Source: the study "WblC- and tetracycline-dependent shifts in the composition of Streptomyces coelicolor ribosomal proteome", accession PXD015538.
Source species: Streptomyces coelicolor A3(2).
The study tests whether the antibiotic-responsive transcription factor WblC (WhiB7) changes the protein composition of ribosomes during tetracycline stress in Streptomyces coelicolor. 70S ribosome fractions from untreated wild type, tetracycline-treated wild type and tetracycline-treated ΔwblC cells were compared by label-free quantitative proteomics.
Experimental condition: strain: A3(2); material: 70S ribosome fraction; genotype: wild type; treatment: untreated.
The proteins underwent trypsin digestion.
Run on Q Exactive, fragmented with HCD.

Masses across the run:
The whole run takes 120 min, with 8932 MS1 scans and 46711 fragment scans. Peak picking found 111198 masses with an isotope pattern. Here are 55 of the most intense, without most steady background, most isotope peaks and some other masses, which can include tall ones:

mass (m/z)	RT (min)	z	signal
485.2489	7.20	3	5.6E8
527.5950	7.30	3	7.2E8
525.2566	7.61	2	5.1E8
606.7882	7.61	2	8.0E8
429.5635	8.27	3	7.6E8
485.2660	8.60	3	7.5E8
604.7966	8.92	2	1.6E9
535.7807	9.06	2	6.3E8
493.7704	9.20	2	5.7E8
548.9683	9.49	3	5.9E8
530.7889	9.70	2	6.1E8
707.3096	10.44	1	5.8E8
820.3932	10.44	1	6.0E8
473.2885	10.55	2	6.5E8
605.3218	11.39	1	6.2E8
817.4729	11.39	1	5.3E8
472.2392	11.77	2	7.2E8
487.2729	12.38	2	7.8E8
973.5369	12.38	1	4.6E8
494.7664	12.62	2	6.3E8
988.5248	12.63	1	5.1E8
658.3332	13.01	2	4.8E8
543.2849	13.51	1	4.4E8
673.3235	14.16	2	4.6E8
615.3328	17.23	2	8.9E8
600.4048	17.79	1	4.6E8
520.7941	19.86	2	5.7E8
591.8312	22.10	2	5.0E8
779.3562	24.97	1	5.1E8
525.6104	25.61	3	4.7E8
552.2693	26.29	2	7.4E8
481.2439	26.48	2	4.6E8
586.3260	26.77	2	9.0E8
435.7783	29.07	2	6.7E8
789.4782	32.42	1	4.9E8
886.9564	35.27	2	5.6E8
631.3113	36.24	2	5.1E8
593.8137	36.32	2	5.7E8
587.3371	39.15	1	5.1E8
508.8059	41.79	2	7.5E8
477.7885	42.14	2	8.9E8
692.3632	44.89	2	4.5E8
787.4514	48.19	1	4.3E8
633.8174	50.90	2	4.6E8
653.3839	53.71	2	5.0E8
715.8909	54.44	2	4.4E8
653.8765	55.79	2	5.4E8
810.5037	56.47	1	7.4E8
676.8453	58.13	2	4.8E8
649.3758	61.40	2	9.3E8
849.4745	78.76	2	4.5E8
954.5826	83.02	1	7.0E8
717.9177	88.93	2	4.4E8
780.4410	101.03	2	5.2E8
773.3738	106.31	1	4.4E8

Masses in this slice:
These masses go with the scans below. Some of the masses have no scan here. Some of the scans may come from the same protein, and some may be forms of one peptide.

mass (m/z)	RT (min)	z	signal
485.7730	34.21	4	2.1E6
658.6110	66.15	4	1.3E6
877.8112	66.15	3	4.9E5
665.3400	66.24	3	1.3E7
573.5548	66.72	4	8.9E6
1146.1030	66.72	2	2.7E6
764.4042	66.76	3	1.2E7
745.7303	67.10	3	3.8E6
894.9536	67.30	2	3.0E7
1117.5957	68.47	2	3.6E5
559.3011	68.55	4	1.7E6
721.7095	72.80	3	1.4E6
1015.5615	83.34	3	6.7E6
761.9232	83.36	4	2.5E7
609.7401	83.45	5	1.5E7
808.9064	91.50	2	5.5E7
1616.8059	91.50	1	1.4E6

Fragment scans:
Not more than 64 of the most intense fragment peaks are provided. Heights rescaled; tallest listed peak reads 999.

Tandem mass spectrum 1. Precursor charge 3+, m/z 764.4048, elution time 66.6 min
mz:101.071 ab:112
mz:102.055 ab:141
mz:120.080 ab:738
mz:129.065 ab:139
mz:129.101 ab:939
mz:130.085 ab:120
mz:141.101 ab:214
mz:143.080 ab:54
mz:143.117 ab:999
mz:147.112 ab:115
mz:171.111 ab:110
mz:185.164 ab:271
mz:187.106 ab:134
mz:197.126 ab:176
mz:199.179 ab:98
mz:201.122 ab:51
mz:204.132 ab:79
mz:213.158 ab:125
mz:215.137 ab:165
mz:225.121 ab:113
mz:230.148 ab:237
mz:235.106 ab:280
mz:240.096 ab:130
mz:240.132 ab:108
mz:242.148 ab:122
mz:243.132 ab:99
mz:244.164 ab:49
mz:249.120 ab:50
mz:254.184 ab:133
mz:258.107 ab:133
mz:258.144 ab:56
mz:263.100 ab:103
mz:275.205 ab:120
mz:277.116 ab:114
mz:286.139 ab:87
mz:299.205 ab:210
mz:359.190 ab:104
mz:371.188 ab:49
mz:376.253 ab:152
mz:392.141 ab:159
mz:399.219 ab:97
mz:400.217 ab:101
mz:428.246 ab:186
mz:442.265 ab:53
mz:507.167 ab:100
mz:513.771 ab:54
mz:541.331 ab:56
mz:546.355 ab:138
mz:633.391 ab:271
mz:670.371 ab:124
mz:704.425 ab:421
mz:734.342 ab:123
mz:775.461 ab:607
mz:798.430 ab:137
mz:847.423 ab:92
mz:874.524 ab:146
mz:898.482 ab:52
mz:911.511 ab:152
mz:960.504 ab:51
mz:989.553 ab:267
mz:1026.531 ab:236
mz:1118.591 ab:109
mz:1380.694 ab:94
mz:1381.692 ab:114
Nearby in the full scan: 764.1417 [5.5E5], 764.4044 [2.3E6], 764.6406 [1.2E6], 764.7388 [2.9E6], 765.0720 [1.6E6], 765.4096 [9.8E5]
Assigned peaks: {"147.112": "y1", "275.205": "y2", "376.253": "y3", "546.355": "y5", "633.391": "y6", "704.425": "y7", "775.461": "y8", "874.524": "y9", "989.553": "y10", "1118.591": "y11", "1380.694": "y13", "171.111": "b1", "299.205": "b2", "428.246": "b3", "541.331": "b4", "670.371": "b5", "798.430": "b6", "911.511": "b7", "1026.531": "b8", "513.771": "b8 2+", "129.101": "y1-H2O", "130.085": "y1-NH3", "141.101": "b2-H2O 2+", "143.117": "a1", "143.080": "int(AA)", "197.126": "int(LT-H2O)", "215.137": "int(LT)", "225.121": "int(EL-H2O)", "230.148": "int(TK)", "235.106": "int(DF-CO)", "240.096": "int(EQ-H2O)", "240.132": "int(KE-H2O)", "242.148": "int(QI)", "243.132": "int(EL)", "249.120": "int(FE-CO)", "258.107": "int(EQ)", "258.144": "int(KE)", "263.100": "int(DF)", "277.116": "int(FE)", "286.139": "int(DVA)", "359.190": "int(SGLT)", "371.188": "int(LEQ)", "392.141": "int(DFE)", "507.167": "int(DFED)", "101.071": "immonium Q", "102.055": "immonium E", "120.080": "immonium F", "1381.692": "y13 isotope"}
First choice: [Carbamidomethyl]-LKELEQIDFEDVAASGLTKK
Assignment confidence: highly likely

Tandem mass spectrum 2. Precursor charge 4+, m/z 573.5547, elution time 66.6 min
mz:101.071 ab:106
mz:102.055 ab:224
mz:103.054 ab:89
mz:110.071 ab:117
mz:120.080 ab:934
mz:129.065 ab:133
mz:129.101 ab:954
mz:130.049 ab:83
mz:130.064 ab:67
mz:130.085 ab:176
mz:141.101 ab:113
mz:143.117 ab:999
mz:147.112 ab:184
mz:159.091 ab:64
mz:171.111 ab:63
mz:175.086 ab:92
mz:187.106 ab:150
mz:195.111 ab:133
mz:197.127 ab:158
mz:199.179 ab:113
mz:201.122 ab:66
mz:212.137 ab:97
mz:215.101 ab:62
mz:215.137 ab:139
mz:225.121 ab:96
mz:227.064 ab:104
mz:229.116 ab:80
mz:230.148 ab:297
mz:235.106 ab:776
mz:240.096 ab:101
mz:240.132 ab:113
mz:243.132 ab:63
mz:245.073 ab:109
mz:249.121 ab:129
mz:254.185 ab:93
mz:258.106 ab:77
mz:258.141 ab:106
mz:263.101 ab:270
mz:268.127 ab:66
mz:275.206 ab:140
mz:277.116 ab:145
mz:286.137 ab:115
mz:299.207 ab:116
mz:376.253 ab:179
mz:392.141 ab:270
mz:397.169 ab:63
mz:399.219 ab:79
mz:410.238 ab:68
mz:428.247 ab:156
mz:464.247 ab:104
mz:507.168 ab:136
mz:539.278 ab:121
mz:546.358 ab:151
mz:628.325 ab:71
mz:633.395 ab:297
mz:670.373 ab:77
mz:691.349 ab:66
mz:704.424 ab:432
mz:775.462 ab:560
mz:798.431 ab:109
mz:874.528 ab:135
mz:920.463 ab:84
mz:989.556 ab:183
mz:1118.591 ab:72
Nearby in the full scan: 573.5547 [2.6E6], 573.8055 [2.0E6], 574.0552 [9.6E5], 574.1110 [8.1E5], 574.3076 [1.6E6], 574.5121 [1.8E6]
The same neutral mass as scan 1, at another charge and at about the same time. The peaks in common include scan 1's y2, y3, y5, y7, y8, y9, y10 and y11.
Assigned peaks: {"147.112": "y1", "275.206": "y2", "376.253": "y3", "546.358": "y5", "704.424": "y7", "775.462": "y8", "874.528": "y9", "989.556": "y10", "1118.591": "y11", "171.111": "b1", "299.207": "b2", "428.247": "b3", "670.373": "b5", "798.431": "b6", "129.101": "y1-H2O", "130.085": "y1-NH3", "141.101": "b2-H2O 2+", "410.238": "b3-H2O", "143.117": "a1", "187.106": "int(DV-CO)", "197.127": "int(LT-H2O)", "201.122": "int(ID-CO)", "212.137": "int(TK-H2O)", "215.101": "int(DV)", "215.137": "int(LT)", "225.121": "int(EL-H2O)", "227.064": "int(ED-H2O)", "229.116": "int(ID)", "230.148": "int(TK)", "235.106": "int(DF-CO)", "240.096": "int(EQ-H2O)", "240.132": "int(KE-H2O)", "243.132": "int(EL)", "245.073": "int(ED)", "249.121": "int(FE-CO)", "258.106": "int(EQ)", "258.141": "int(KE)", "263.101": "int(DF)", "277.116": "int(FE)", "286.137": "int(DVA)", "392.141": "int(DFE)", "507.168": "int(DFED)", "101.071": "immonium Q", "102.055": "immonium E", "120.080": "immonium F"}
First choice: [Carbamidomethyl]-LKELEQIDFEDVAASGLTKK
Assignment confidence: more likely than not
Runners-up: LK[Carbamidomethyl]ELEQIDFEDVAASGLTKK (less likely)
Too few site-determining ions to place the modification firmly.

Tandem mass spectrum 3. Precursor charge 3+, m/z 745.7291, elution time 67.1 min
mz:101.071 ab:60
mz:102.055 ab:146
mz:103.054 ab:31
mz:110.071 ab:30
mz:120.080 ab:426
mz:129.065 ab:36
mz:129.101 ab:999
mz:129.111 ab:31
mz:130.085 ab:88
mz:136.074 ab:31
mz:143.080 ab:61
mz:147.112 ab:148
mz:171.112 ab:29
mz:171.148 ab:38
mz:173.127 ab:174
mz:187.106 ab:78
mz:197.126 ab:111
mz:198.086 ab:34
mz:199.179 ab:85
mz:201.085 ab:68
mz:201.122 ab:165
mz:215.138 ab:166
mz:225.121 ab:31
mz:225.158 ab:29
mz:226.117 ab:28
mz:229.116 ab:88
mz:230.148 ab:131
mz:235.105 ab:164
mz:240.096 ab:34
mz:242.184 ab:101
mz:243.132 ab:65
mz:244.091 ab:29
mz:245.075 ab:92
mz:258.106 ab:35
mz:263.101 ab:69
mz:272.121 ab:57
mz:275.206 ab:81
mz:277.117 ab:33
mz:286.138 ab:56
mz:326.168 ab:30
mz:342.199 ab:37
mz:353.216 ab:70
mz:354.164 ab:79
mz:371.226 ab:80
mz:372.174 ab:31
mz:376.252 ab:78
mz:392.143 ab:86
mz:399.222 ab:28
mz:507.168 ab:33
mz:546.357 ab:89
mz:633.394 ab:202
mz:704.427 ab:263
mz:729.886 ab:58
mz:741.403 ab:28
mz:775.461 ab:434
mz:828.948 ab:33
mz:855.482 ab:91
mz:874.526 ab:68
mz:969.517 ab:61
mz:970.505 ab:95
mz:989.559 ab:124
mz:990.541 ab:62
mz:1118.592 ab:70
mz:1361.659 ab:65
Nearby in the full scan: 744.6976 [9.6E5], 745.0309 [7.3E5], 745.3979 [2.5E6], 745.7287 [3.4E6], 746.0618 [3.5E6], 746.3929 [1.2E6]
Assigned peaks: {"147.112": "y1", "275.206": "y2", "376.252": "y3", "546.357": "y5", "633.394": "y6", "704.427": "y7", "775.461": "y8", "874.526": "y9", "989.559": "y10", "1118.592": "y11", "242.184": "b2", "371.226": "b3", "741.403": "b6", "969.517": "b8", "129.101": "y1-H2O", "130.085": "y1-NH3", "225.158": "b2-NH3", "353.216": "b3-H2O", "286.138": "int(DVA)", "354.164": "int(ELE-H2O)", "372.174": "int(ELE)", "392.143": "int(DFE)", "507.168": "int(DFED)", "101.071": "immonium Q", "102.055": "immonium E", "120.080": "immonium F"}
First choice: LKELEQIDFEDVAASGLTKK selected as M+1
Assignment confidence: more likely than not
Runners-up: LKELEQ[Deamidated]IDFEDVAASGLTKK (less likely)
The 1 Da shift has two readings: isotope or deamidation.

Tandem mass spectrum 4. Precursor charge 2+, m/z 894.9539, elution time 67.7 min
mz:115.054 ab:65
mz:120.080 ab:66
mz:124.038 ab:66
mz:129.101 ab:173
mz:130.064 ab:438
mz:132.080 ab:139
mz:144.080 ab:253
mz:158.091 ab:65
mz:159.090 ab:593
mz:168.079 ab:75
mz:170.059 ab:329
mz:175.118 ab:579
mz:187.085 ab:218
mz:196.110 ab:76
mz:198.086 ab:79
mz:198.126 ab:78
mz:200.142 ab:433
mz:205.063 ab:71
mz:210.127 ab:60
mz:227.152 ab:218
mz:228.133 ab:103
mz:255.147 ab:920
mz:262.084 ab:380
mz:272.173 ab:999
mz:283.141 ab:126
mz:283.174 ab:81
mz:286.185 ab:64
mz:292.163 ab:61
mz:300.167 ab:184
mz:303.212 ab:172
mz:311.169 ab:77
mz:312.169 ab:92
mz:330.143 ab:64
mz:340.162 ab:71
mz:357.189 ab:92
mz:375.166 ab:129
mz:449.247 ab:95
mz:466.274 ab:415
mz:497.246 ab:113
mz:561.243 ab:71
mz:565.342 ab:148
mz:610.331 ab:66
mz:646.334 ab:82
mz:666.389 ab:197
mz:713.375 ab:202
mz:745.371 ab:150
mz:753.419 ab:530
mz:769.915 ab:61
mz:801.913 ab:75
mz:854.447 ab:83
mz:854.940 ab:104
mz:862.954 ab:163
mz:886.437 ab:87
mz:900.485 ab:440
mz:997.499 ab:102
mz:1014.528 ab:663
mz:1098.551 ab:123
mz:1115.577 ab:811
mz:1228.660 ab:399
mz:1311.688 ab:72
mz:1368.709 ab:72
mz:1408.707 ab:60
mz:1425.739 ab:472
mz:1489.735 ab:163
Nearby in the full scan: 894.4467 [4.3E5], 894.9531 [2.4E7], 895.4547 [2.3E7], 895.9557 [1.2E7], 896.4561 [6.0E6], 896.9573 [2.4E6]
Assigned peaks: {"175.118": "y1", "303.212": "y2", "466.274": "y3", "565.342": "y4", "666.389": "y5", "753.419": "y6", "900.485": "y7", "1014.528": "y8", "1115.577": "y9", "1228.660": "y10", "1489.735": "y13", "745.371": "y13 2+", "801.913": "y14 2+", "300.167": "b2", "357.189": "b3", "561.243": "b5", "158.091": "y1-NH3", "286.185": "y2-NH3", "449.247": "y3-NH3", "997.499": "y8-NH3", "1098.551": "y9-NH3", "1311.688": "y11-CH4SO", "1368.709": "y12-CH4SO", "1425.739": "y13-CH4SO", "713.375": "y13-CH4SO 2+", "769.915": "y14-CH4SO 2+", "497.246": "b5-CH4SO", "610.331": "b6-CH4SO", "272.173": "a2", "862.954": "parent-CH4SO 2+", "886.437": "parent-NH3 2+", "205.063": "int(GM[Oxidation])", "228.133": "int(LGG)", "262.084": "int(GGM[Oxidation])", "292.163": "int(YK)", "375.166": "int(LGGM[Oxidation])", "120.080": "immonium F", "159.090": "immonium W"}
First choice: WLGGM[Oxidation]LTNFSTVYKR
Assignment confidence: almost certain

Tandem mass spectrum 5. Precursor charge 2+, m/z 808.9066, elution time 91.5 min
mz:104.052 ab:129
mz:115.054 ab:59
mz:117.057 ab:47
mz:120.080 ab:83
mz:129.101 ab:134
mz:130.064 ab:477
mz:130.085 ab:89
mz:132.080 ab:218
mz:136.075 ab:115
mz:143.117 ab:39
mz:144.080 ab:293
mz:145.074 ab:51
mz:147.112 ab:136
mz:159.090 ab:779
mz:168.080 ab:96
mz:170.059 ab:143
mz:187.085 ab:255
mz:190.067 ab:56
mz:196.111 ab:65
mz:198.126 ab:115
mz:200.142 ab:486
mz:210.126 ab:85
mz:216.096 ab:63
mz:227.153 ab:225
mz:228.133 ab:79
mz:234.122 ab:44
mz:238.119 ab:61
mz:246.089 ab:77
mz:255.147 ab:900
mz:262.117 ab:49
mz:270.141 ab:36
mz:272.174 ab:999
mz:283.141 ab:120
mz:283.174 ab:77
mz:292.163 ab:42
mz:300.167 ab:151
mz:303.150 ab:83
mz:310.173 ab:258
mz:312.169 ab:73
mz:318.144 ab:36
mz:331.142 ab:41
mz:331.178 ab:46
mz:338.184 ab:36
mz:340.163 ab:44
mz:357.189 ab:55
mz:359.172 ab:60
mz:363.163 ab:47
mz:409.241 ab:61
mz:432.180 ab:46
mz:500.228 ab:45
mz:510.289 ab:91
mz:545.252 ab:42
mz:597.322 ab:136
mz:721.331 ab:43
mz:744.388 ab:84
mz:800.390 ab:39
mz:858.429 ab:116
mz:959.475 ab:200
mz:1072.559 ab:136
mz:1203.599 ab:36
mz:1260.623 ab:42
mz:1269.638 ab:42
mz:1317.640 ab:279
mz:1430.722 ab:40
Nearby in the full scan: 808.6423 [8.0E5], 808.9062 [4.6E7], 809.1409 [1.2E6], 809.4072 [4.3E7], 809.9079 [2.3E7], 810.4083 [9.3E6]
Against scan 4, this peptide measures about 172.09 Da lighter. The peaks in common include that scan's b2 and b3. Moved by the same mass: that scan's y13 to 1317.640 (y12 here).
Assigned peaks: {"147.112": "y1", "310.173": "y2", "409.241": "y3", "510.289": "y4", "597.322": "y5", "744.388": "y6", "858.429": "y7", "959.475": "y8", "1072.559": "y9", "1203.599": "y10", "1260.623": "y11", "1317.640": "y12", "1430.722": "y13", "300.167": "b2", "357.189": "b3", "545.252": "b5", "129.101": "y1-H2O", "130.085": "y1-NH3", "292.163": "y2-H2O", "272.174": "a2", "800.390": "parent-NH3 2+", "216.096": "int(TN)", "228.133": "int(LGG)", "234.122": "int(NF-CO)", "246.089": "int(GGM)", "262.117": "int(NF)", "359.172": "int(LGGM)", "363.163": "int(TNF)", "104.052": "immonium M", "120.080": "immonium F", "136.075": "immonium Y", "159.090": "immonium W"}
First choice: WLGGMLTNFSTVYK
Assignment confidence: almost certain

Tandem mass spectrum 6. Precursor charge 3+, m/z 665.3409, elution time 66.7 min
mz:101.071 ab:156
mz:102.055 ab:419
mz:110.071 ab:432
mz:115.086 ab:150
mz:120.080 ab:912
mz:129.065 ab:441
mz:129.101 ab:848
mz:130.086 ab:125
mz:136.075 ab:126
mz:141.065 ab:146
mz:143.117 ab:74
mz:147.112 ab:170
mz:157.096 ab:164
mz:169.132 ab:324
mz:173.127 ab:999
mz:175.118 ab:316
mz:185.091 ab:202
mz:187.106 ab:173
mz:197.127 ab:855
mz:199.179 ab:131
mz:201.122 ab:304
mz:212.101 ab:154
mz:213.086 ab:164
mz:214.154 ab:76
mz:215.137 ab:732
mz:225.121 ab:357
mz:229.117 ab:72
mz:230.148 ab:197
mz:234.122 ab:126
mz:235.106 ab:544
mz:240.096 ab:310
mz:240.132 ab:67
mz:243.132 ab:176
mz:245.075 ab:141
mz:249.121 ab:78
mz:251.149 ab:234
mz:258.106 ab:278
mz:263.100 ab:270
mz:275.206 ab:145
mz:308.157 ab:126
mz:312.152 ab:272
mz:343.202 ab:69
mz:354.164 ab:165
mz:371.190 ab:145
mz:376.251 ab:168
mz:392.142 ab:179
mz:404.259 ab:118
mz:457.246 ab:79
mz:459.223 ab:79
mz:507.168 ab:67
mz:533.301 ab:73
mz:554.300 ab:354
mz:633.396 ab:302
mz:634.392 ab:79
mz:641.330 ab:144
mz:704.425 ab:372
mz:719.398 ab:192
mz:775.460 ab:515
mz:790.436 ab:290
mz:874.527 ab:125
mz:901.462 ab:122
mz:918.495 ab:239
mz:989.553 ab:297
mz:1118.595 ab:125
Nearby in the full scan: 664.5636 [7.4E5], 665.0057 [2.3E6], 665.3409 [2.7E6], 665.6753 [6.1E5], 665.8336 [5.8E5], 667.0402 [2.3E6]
Assigned peaks: {"147.112": "y1", "275.206": "y2", "376.251": "y3", "704.425": "y7", "775.460": "y8", "874.527": "y9", "989.553": "y10", "1118.595": "y11", "243.132": "b2", "129.101": "y1-H2O", "130.086": "y1-NH3", "225.121": "b2-H2O", "354.164": "b3-H2O", "102.055": "a1", "215.137": "a2", "371.190": "int(LEQ)", "392.142": "int(DFE)", "507.168": "int(DFED)", "101.071": "immonium Q", "120.080": "immonium F"}
First choice: ELEQIDFEDVAASGLTKK selected as M+1
Assignment confidence: almost certain

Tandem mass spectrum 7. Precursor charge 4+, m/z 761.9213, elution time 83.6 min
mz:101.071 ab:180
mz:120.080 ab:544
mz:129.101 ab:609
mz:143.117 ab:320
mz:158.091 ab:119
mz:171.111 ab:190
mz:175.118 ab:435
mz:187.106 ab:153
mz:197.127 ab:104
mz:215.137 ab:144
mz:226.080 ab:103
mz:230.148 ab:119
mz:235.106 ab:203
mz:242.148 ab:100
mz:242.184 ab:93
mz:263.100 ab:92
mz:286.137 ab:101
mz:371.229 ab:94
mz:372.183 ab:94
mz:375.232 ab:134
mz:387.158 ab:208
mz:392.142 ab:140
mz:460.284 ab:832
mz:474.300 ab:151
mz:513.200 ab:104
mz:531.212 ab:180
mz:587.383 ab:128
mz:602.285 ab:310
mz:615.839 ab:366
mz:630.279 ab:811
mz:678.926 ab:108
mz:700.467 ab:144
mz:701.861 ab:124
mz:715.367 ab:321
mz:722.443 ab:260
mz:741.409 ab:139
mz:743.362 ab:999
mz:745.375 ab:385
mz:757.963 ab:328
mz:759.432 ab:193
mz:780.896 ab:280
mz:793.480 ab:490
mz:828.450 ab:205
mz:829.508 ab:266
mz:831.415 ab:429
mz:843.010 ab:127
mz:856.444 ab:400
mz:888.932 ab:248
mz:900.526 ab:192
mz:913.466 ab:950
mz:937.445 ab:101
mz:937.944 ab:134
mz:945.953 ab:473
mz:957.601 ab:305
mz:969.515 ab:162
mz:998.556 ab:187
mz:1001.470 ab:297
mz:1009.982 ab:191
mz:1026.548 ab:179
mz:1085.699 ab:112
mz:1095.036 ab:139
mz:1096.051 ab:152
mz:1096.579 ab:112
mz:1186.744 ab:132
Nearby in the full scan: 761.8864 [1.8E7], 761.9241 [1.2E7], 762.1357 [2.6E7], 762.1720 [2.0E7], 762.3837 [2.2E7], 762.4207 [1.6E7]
Assigned peaks: {"175.118": "y1", "375.232": "y3", "474.300": "y4", "587.383": "y5", "700.467": "y6", "829.508": "y7", "957.601": "y8", "1085.699": "y9", "1186.744": "y10", "678.926": "y12 2+", "722.443": "y13 2+", "757.963": "y14 2+", "793.480": "y15 2+", "843.010": "y16 2+", "900.526": "y17 2+", "242.184": "b2", "371.229": "b3", "741.409": "b6", "969.515": "b8", "158.091": "y1-NH3", "242.148": "int(VAA)", "286.137": "int(DVA)", "392.142": "int(DFE)", "101.071": "immonium Q", "120.080": "immonium F"}
First choice: LKELEQIDFEDVAASGLTKKELLVLSR
Assignment confidence: almost certain
Probably mixed in: RDDGSVLLGLQNDTASGDISRDLADTLAR (4+), giving b3 387.158, y4 460.284, b5 531.212, b6 630.279, b7 743.362, y7 759.432, b8 856.444, b9 913.466, b10 1026.548

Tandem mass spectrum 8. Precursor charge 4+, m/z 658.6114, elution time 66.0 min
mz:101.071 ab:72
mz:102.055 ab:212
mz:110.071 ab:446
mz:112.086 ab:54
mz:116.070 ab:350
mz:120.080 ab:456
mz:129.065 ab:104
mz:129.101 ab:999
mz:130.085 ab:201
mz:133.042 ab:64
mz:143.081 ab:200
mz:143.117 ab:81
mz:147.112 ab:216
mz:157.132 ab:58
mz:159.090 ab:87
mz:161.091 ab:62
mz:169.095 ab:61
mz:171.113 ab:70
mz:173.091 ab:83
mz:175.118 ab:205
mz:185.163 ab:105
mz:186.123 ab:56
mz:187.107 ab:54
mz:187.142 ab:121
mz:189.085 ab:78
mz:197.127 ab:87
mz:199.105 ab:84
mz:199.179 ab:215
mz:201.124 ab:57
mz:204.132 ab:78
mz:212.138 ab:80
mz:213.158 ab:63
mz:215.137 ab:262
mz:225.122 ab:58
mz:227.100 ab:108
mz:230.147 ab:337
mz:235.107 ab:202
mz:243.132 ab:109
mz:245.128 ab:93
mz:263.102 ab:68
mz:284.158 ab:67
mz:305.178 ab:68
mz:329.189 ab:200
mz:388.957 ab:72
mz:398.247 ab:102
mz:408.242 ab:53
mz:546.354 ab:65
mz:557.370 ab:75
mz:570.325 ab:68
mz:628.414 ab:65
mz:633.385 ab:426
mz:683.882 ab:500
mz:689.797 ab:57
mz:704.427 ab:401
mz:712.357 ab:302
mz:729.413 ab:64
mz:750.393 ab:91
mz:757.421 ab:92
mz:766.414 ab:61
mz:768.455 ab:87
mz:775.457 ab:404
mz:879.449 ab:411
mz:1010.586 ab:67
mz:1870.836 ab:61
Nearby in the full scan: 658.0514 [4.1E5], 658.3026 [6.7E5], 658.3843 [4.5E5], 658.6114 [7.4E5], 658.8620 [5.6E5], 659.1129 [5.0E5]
Against scan 1, the neutral mass is about 340.22 Da heavier. Shared peaks include that scan's y1, y5, y6, y7 and y8. Moved by the same mass, divided by the ion's charge: that scan's b3 to 768.455 (b6 here), b5 to 1010.586 (b8 here), b8 2+ to 683.882 (b11 2+ here).
Assigned peaks: {"147.112": "y1", "546.354": "y5", "633.385": "y6", "704.427": "y7", "775.457": "y8", "398.247": "b3", "768.455": "b6", "1010.586": "b8", "683.882": "b11 2+", "757.421": "b12 2+", "879.449": "b14 2+", "129.101": "y1-H2O", "130.085": "y1-NH3", "225.122": "b2-NH3", "101.071": "immonium Q", "102.055": "immonium E", "112.086": "immonium R-NH3", "120.080": "immonium F"}
First choice: LQRLKELEQIDFEDVAASGLTKK
Assignment confidence: highly likely

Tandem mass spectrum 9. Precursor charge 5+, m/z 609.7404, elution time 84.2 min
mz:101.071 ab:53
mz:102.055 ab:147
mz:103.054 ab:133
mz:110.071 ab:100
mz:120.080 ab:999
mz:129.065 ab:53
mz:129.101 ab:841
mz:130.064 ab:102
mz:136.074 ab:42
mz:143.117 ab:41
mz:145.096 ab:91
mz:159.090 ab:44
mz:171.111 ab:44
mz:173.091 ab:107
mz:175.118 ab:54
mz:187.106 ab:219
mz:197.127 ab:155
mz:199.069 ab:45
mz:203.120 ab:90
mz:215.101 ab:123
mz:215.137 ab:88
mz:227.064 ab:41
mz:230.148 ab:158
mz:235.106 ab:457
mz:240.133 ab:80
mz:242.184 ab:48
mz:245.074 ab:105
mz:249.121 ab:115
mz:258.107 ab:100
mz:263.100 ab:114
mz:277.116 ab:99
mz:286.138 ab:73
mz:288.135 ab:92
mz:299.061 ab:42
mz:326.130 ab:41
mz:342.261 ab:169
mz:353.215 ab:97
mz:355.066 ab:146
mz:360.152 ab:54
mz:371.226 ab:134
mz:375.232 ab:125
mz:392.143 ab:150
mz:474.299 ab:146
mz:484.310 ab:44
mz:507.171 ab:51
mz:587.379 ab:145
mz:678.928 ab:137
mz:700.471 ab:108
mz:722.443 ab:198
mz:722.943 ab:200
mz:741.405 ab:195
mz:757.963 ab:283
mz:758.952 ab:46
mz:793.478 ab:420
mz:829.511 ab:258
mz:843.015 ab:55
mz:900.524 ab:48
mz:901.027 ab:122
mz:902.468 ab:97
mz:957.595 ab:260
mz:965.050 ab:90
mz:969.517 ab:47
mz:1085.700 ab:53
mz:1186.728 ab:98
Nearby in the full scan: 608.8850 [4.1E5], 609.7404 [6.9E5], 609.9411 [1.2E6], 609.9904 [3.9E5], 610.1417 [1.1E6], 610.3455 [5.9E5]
The same neutral mass as scan 7, in a different charge state. Recurring here: that scan's y9, y10, y12 2+, y13 2+, y14 2+, y15 2+, y16 2+ and y17 2+.
Assigned peaks: {"175.118": "y1", "375.232": "y3", "474.299": "y4", "587.379": "y5", "700.471": "y6", "829.511": "y7", "957.595": "y8", "1085.700": "y9", "1186.728": "y10", "678.928": "y12 2+", "722.443": "y13 2+", "757.963": "y14 2+", "793.478": "y15 2+", "843.015": "y16 2+", "900.524": "y17 2+", "965.050": "y18 2+", "242.184": "b2", "371.226": "b3", "484.310": "b4", "741.405": "b6", "969.517": "b8", "353.215": "b3-H2O", "143.117": "int(VA-CO)", "171.111": "int(VA)", "187.106": "int(DV-CO)", "197.127": "int(LT-H2O)", "215.101": "int(DV)", "215.137": "int(LT)", "227.064": "int(ED-H2O)", "230.148": "int(TK)", "235.106": "int(DF-CO)", "245.074": "int(ED)", "249.121": "int(FE-CO)", "258.107": "int(EQ)", "263.100": "int(DF)", "277.116": "int(FE)", "286.138": "int(DVA)", "392.143": "int(DFE)", "507.171": "int(DFED)", "101.071": "immonium Q", "102.055": "immonium E", "120.080": "immonium F", "722.943": "y13 2+ isotope"}
First choice: LKELEQIDFEDVAASGLTKKELLVLSR
Assignment confidence: almost certain

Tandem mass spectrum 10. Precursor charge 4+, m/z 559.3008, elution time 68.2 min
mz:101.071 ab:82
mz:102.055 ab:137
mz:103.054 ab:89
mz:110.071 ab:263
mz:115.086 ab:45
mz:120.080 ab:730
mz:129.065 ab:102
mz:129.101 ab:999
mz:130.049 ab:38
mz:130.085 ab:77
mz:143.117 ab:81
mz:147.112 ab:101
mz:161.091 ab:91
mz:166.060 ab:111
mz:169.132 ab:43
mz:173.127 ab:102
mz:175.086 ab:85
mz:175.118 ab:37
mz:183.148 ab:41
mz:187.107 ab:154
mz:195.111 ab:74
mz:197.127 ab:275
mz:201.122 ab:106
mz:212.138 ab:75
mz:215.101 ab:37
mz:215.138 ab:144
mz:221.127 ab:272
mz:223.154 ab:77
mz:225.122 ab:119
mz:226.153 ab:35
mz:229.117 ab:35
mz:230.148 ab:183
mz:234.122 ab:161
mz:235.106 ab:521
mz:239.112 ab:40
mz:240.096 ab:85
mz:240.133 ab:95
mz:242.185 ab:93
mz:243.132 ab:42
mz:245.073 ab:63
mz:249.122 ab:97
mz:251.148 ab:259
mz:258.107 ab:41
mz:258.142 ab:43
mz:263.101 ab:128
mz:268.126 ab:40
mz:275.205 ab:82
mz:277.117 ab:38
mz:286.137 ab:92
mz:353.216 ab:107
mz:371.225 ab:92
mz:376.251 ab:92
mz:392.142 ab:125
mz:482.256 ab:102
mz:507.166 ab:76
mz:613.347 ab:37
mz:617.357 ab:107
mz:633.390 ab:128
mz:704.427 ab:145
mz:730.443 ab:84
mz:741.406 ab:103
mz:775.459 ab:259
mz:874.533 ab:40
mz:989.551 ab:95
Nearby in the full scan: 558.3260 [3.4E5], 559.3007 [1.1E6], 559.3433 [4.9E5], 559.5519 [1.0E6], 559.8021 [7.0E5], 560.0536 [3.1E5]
Relative to scan 1, the neutral mass is about 57.02 Da lighter. Recurring here: scan 1's y1, y2, y3, y6, y7, y8, y9 and y10. Moved by the same mass: scan 1's b2 to 242.185, b3 to 371.225, b5 to 613.347, b6 to 741.406.
Assigned peaks: {"147.112": "y1", "275.205": "y2", "376.251": "y3", "633.390": "y6", "704.427": "y7", "775.459": "y8", "874.533": "y9", "989.551": "y10", "242.185": "b2", "371.225": "b3", "613.347": "b5", "741.406": "b6", "129.101": "y1-H2O", "130.085": "y1-NH3", "353.216": "b3-H2O", "240.133": "int(SGL-H2O)", "258.142": "int(SGL)", "286.137": "int(DVA)", "392.142": "int(DFE)", "507.166": "int(DFED)", "101.071": "immonium Q", "102.055": "immonium E", "120.080": "immonium F"}
First choice: LKELEQIDFEDVAASGLTKK
Assignment confidence: almost certain

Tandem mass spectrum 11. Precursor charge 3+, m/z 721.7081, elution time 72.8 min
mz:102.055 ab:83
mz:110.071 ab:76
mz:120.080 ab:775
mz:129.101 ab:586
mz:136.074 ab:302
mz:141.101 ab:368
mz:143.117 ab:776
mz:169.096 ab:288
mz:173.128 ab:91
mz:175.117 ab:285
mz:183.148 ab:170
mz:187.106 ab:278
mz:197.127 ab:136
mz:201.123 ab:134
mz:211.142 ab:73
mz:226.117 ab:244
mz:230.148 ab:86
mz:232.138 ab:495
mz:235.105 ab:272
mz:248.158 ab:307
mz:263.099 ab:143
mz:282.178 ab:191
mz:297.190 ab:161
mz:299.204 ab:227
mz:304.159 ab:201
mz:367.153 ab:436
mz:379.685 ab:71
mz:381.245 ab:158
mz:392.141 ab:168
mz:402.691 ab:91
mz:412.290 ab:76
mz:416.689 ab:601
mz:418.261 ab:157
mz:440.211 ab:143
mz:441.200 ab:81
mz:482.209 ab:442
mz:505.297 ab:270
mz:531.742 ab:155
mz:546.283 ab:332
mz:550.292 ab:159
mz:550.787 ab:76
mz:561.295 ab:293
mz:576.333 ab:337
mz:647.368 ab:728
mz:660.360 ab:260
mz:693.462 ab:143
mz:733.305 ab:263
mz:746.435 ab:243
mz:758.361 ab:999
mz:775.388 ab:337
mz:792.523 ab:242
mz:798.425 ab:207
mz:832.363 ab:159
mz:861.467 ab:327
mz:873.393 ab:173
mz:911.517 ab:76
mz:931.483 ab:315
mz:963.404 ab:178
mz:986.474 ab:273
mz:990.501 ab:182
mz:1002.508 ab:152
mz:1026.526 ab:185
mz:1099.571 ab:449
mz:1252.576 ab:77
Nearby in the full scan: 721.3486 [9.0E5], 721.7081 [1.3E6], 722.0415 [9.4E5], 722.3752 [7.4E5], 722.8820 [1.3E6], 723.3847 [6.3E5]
Assigned peaks: {"248.158": "y2", "418.261": "y4", "505.297": "y5", "576.333": "y6", "647.368": "y7", "746.435": "y8", "861.467": "y9", "990.501": "y10", "1252.576": "y12", "299.204": "b2", "798.425": "b6", "911.517": "b7", "1026.526": "b8", "129.101": "y1-H2O", "230.148": "y2-H2O", "201.123": "y4-NH3 2+", "282.178": "b2-NH3", "141.101": "b2-H2O 2+", "392.141": "int(DFE)", "102.055": "immonium E", "120.080": "immonium F"}
First choice: LK[Carbamidomethyl]ELEQIDFEDVAASGLTK
Assignment confidence: about even
Runners-up: [Carbamidomethyl]-LKELEQIDFEDVAASGLTK (less likely)
Too few site-determining ions to place the modification firmly.

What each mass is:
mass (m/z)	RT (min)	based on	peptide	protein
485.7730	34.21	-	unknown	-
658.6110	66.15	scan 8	LQRLKELEQIDFEDVAASGLTKK	rpsB
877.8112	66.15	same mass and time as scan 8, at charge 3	LQRLKELEQIDFEDVAASGLTKK	rpsB
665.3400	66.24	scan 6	ELEQIDFEDVAASGLTKK selected as M+1	rpsB
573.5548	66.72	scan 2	[Carbamidomethyl]-LKELEQIDFEDVAASGLTKK (site uncertain)	rpsB
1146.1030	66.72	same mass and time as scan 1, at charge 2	[Carbamidomethyl]-LKELEQIDFEDVAASGLTKK	rpsB
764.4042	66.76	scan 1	[Carbamidomethyl]-LKELEQIDFEDVAASGLTKK	rpsB
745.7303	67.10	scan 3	LKELEQIDFEDVAASGLTKK selected as M+1 (uncertain)	rpsB
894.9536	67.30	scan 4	WLGGM[Oxidation]LTNFSTVYKR	rpsB
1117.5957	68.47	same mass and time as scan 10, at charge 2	LKELEQIDFEDVAASGLTKK	rpsB
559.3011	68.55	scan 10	LKELEQIDFEDVAASGLTKK	rpsB
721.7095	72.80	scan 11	LK[Carbamidomethyl]ELEQIDFEDVAASGLTK (only a guess)	rpsB, if the peptide is right
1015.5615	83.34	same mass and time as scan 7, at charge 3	LKELEQIDFEDVAASGLTKKELLVLSR	rpsB
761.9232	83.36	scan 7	LKELEQIDFEDVAASGLTKKELLVLSR	rpsB
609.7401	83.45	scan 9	LKELEQIDFEDVAASGLTKKELLVLSR	rpsB
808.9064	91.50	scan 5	WLGGMLTNFSTVYK	rpsB
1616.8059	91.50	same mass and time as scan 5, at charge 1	WLGGMLTNFSTVYK	rpsB

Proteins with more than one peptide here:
- Scans 1, 2, 3, 4, 5, 6, 7, 8, 9 and 10: 6 peptides of Small ribosomal subunit protein uS2 (rpsB, O31212). These scans cover residues 96-140 of its 310 residues. Scan 11 may belong here too.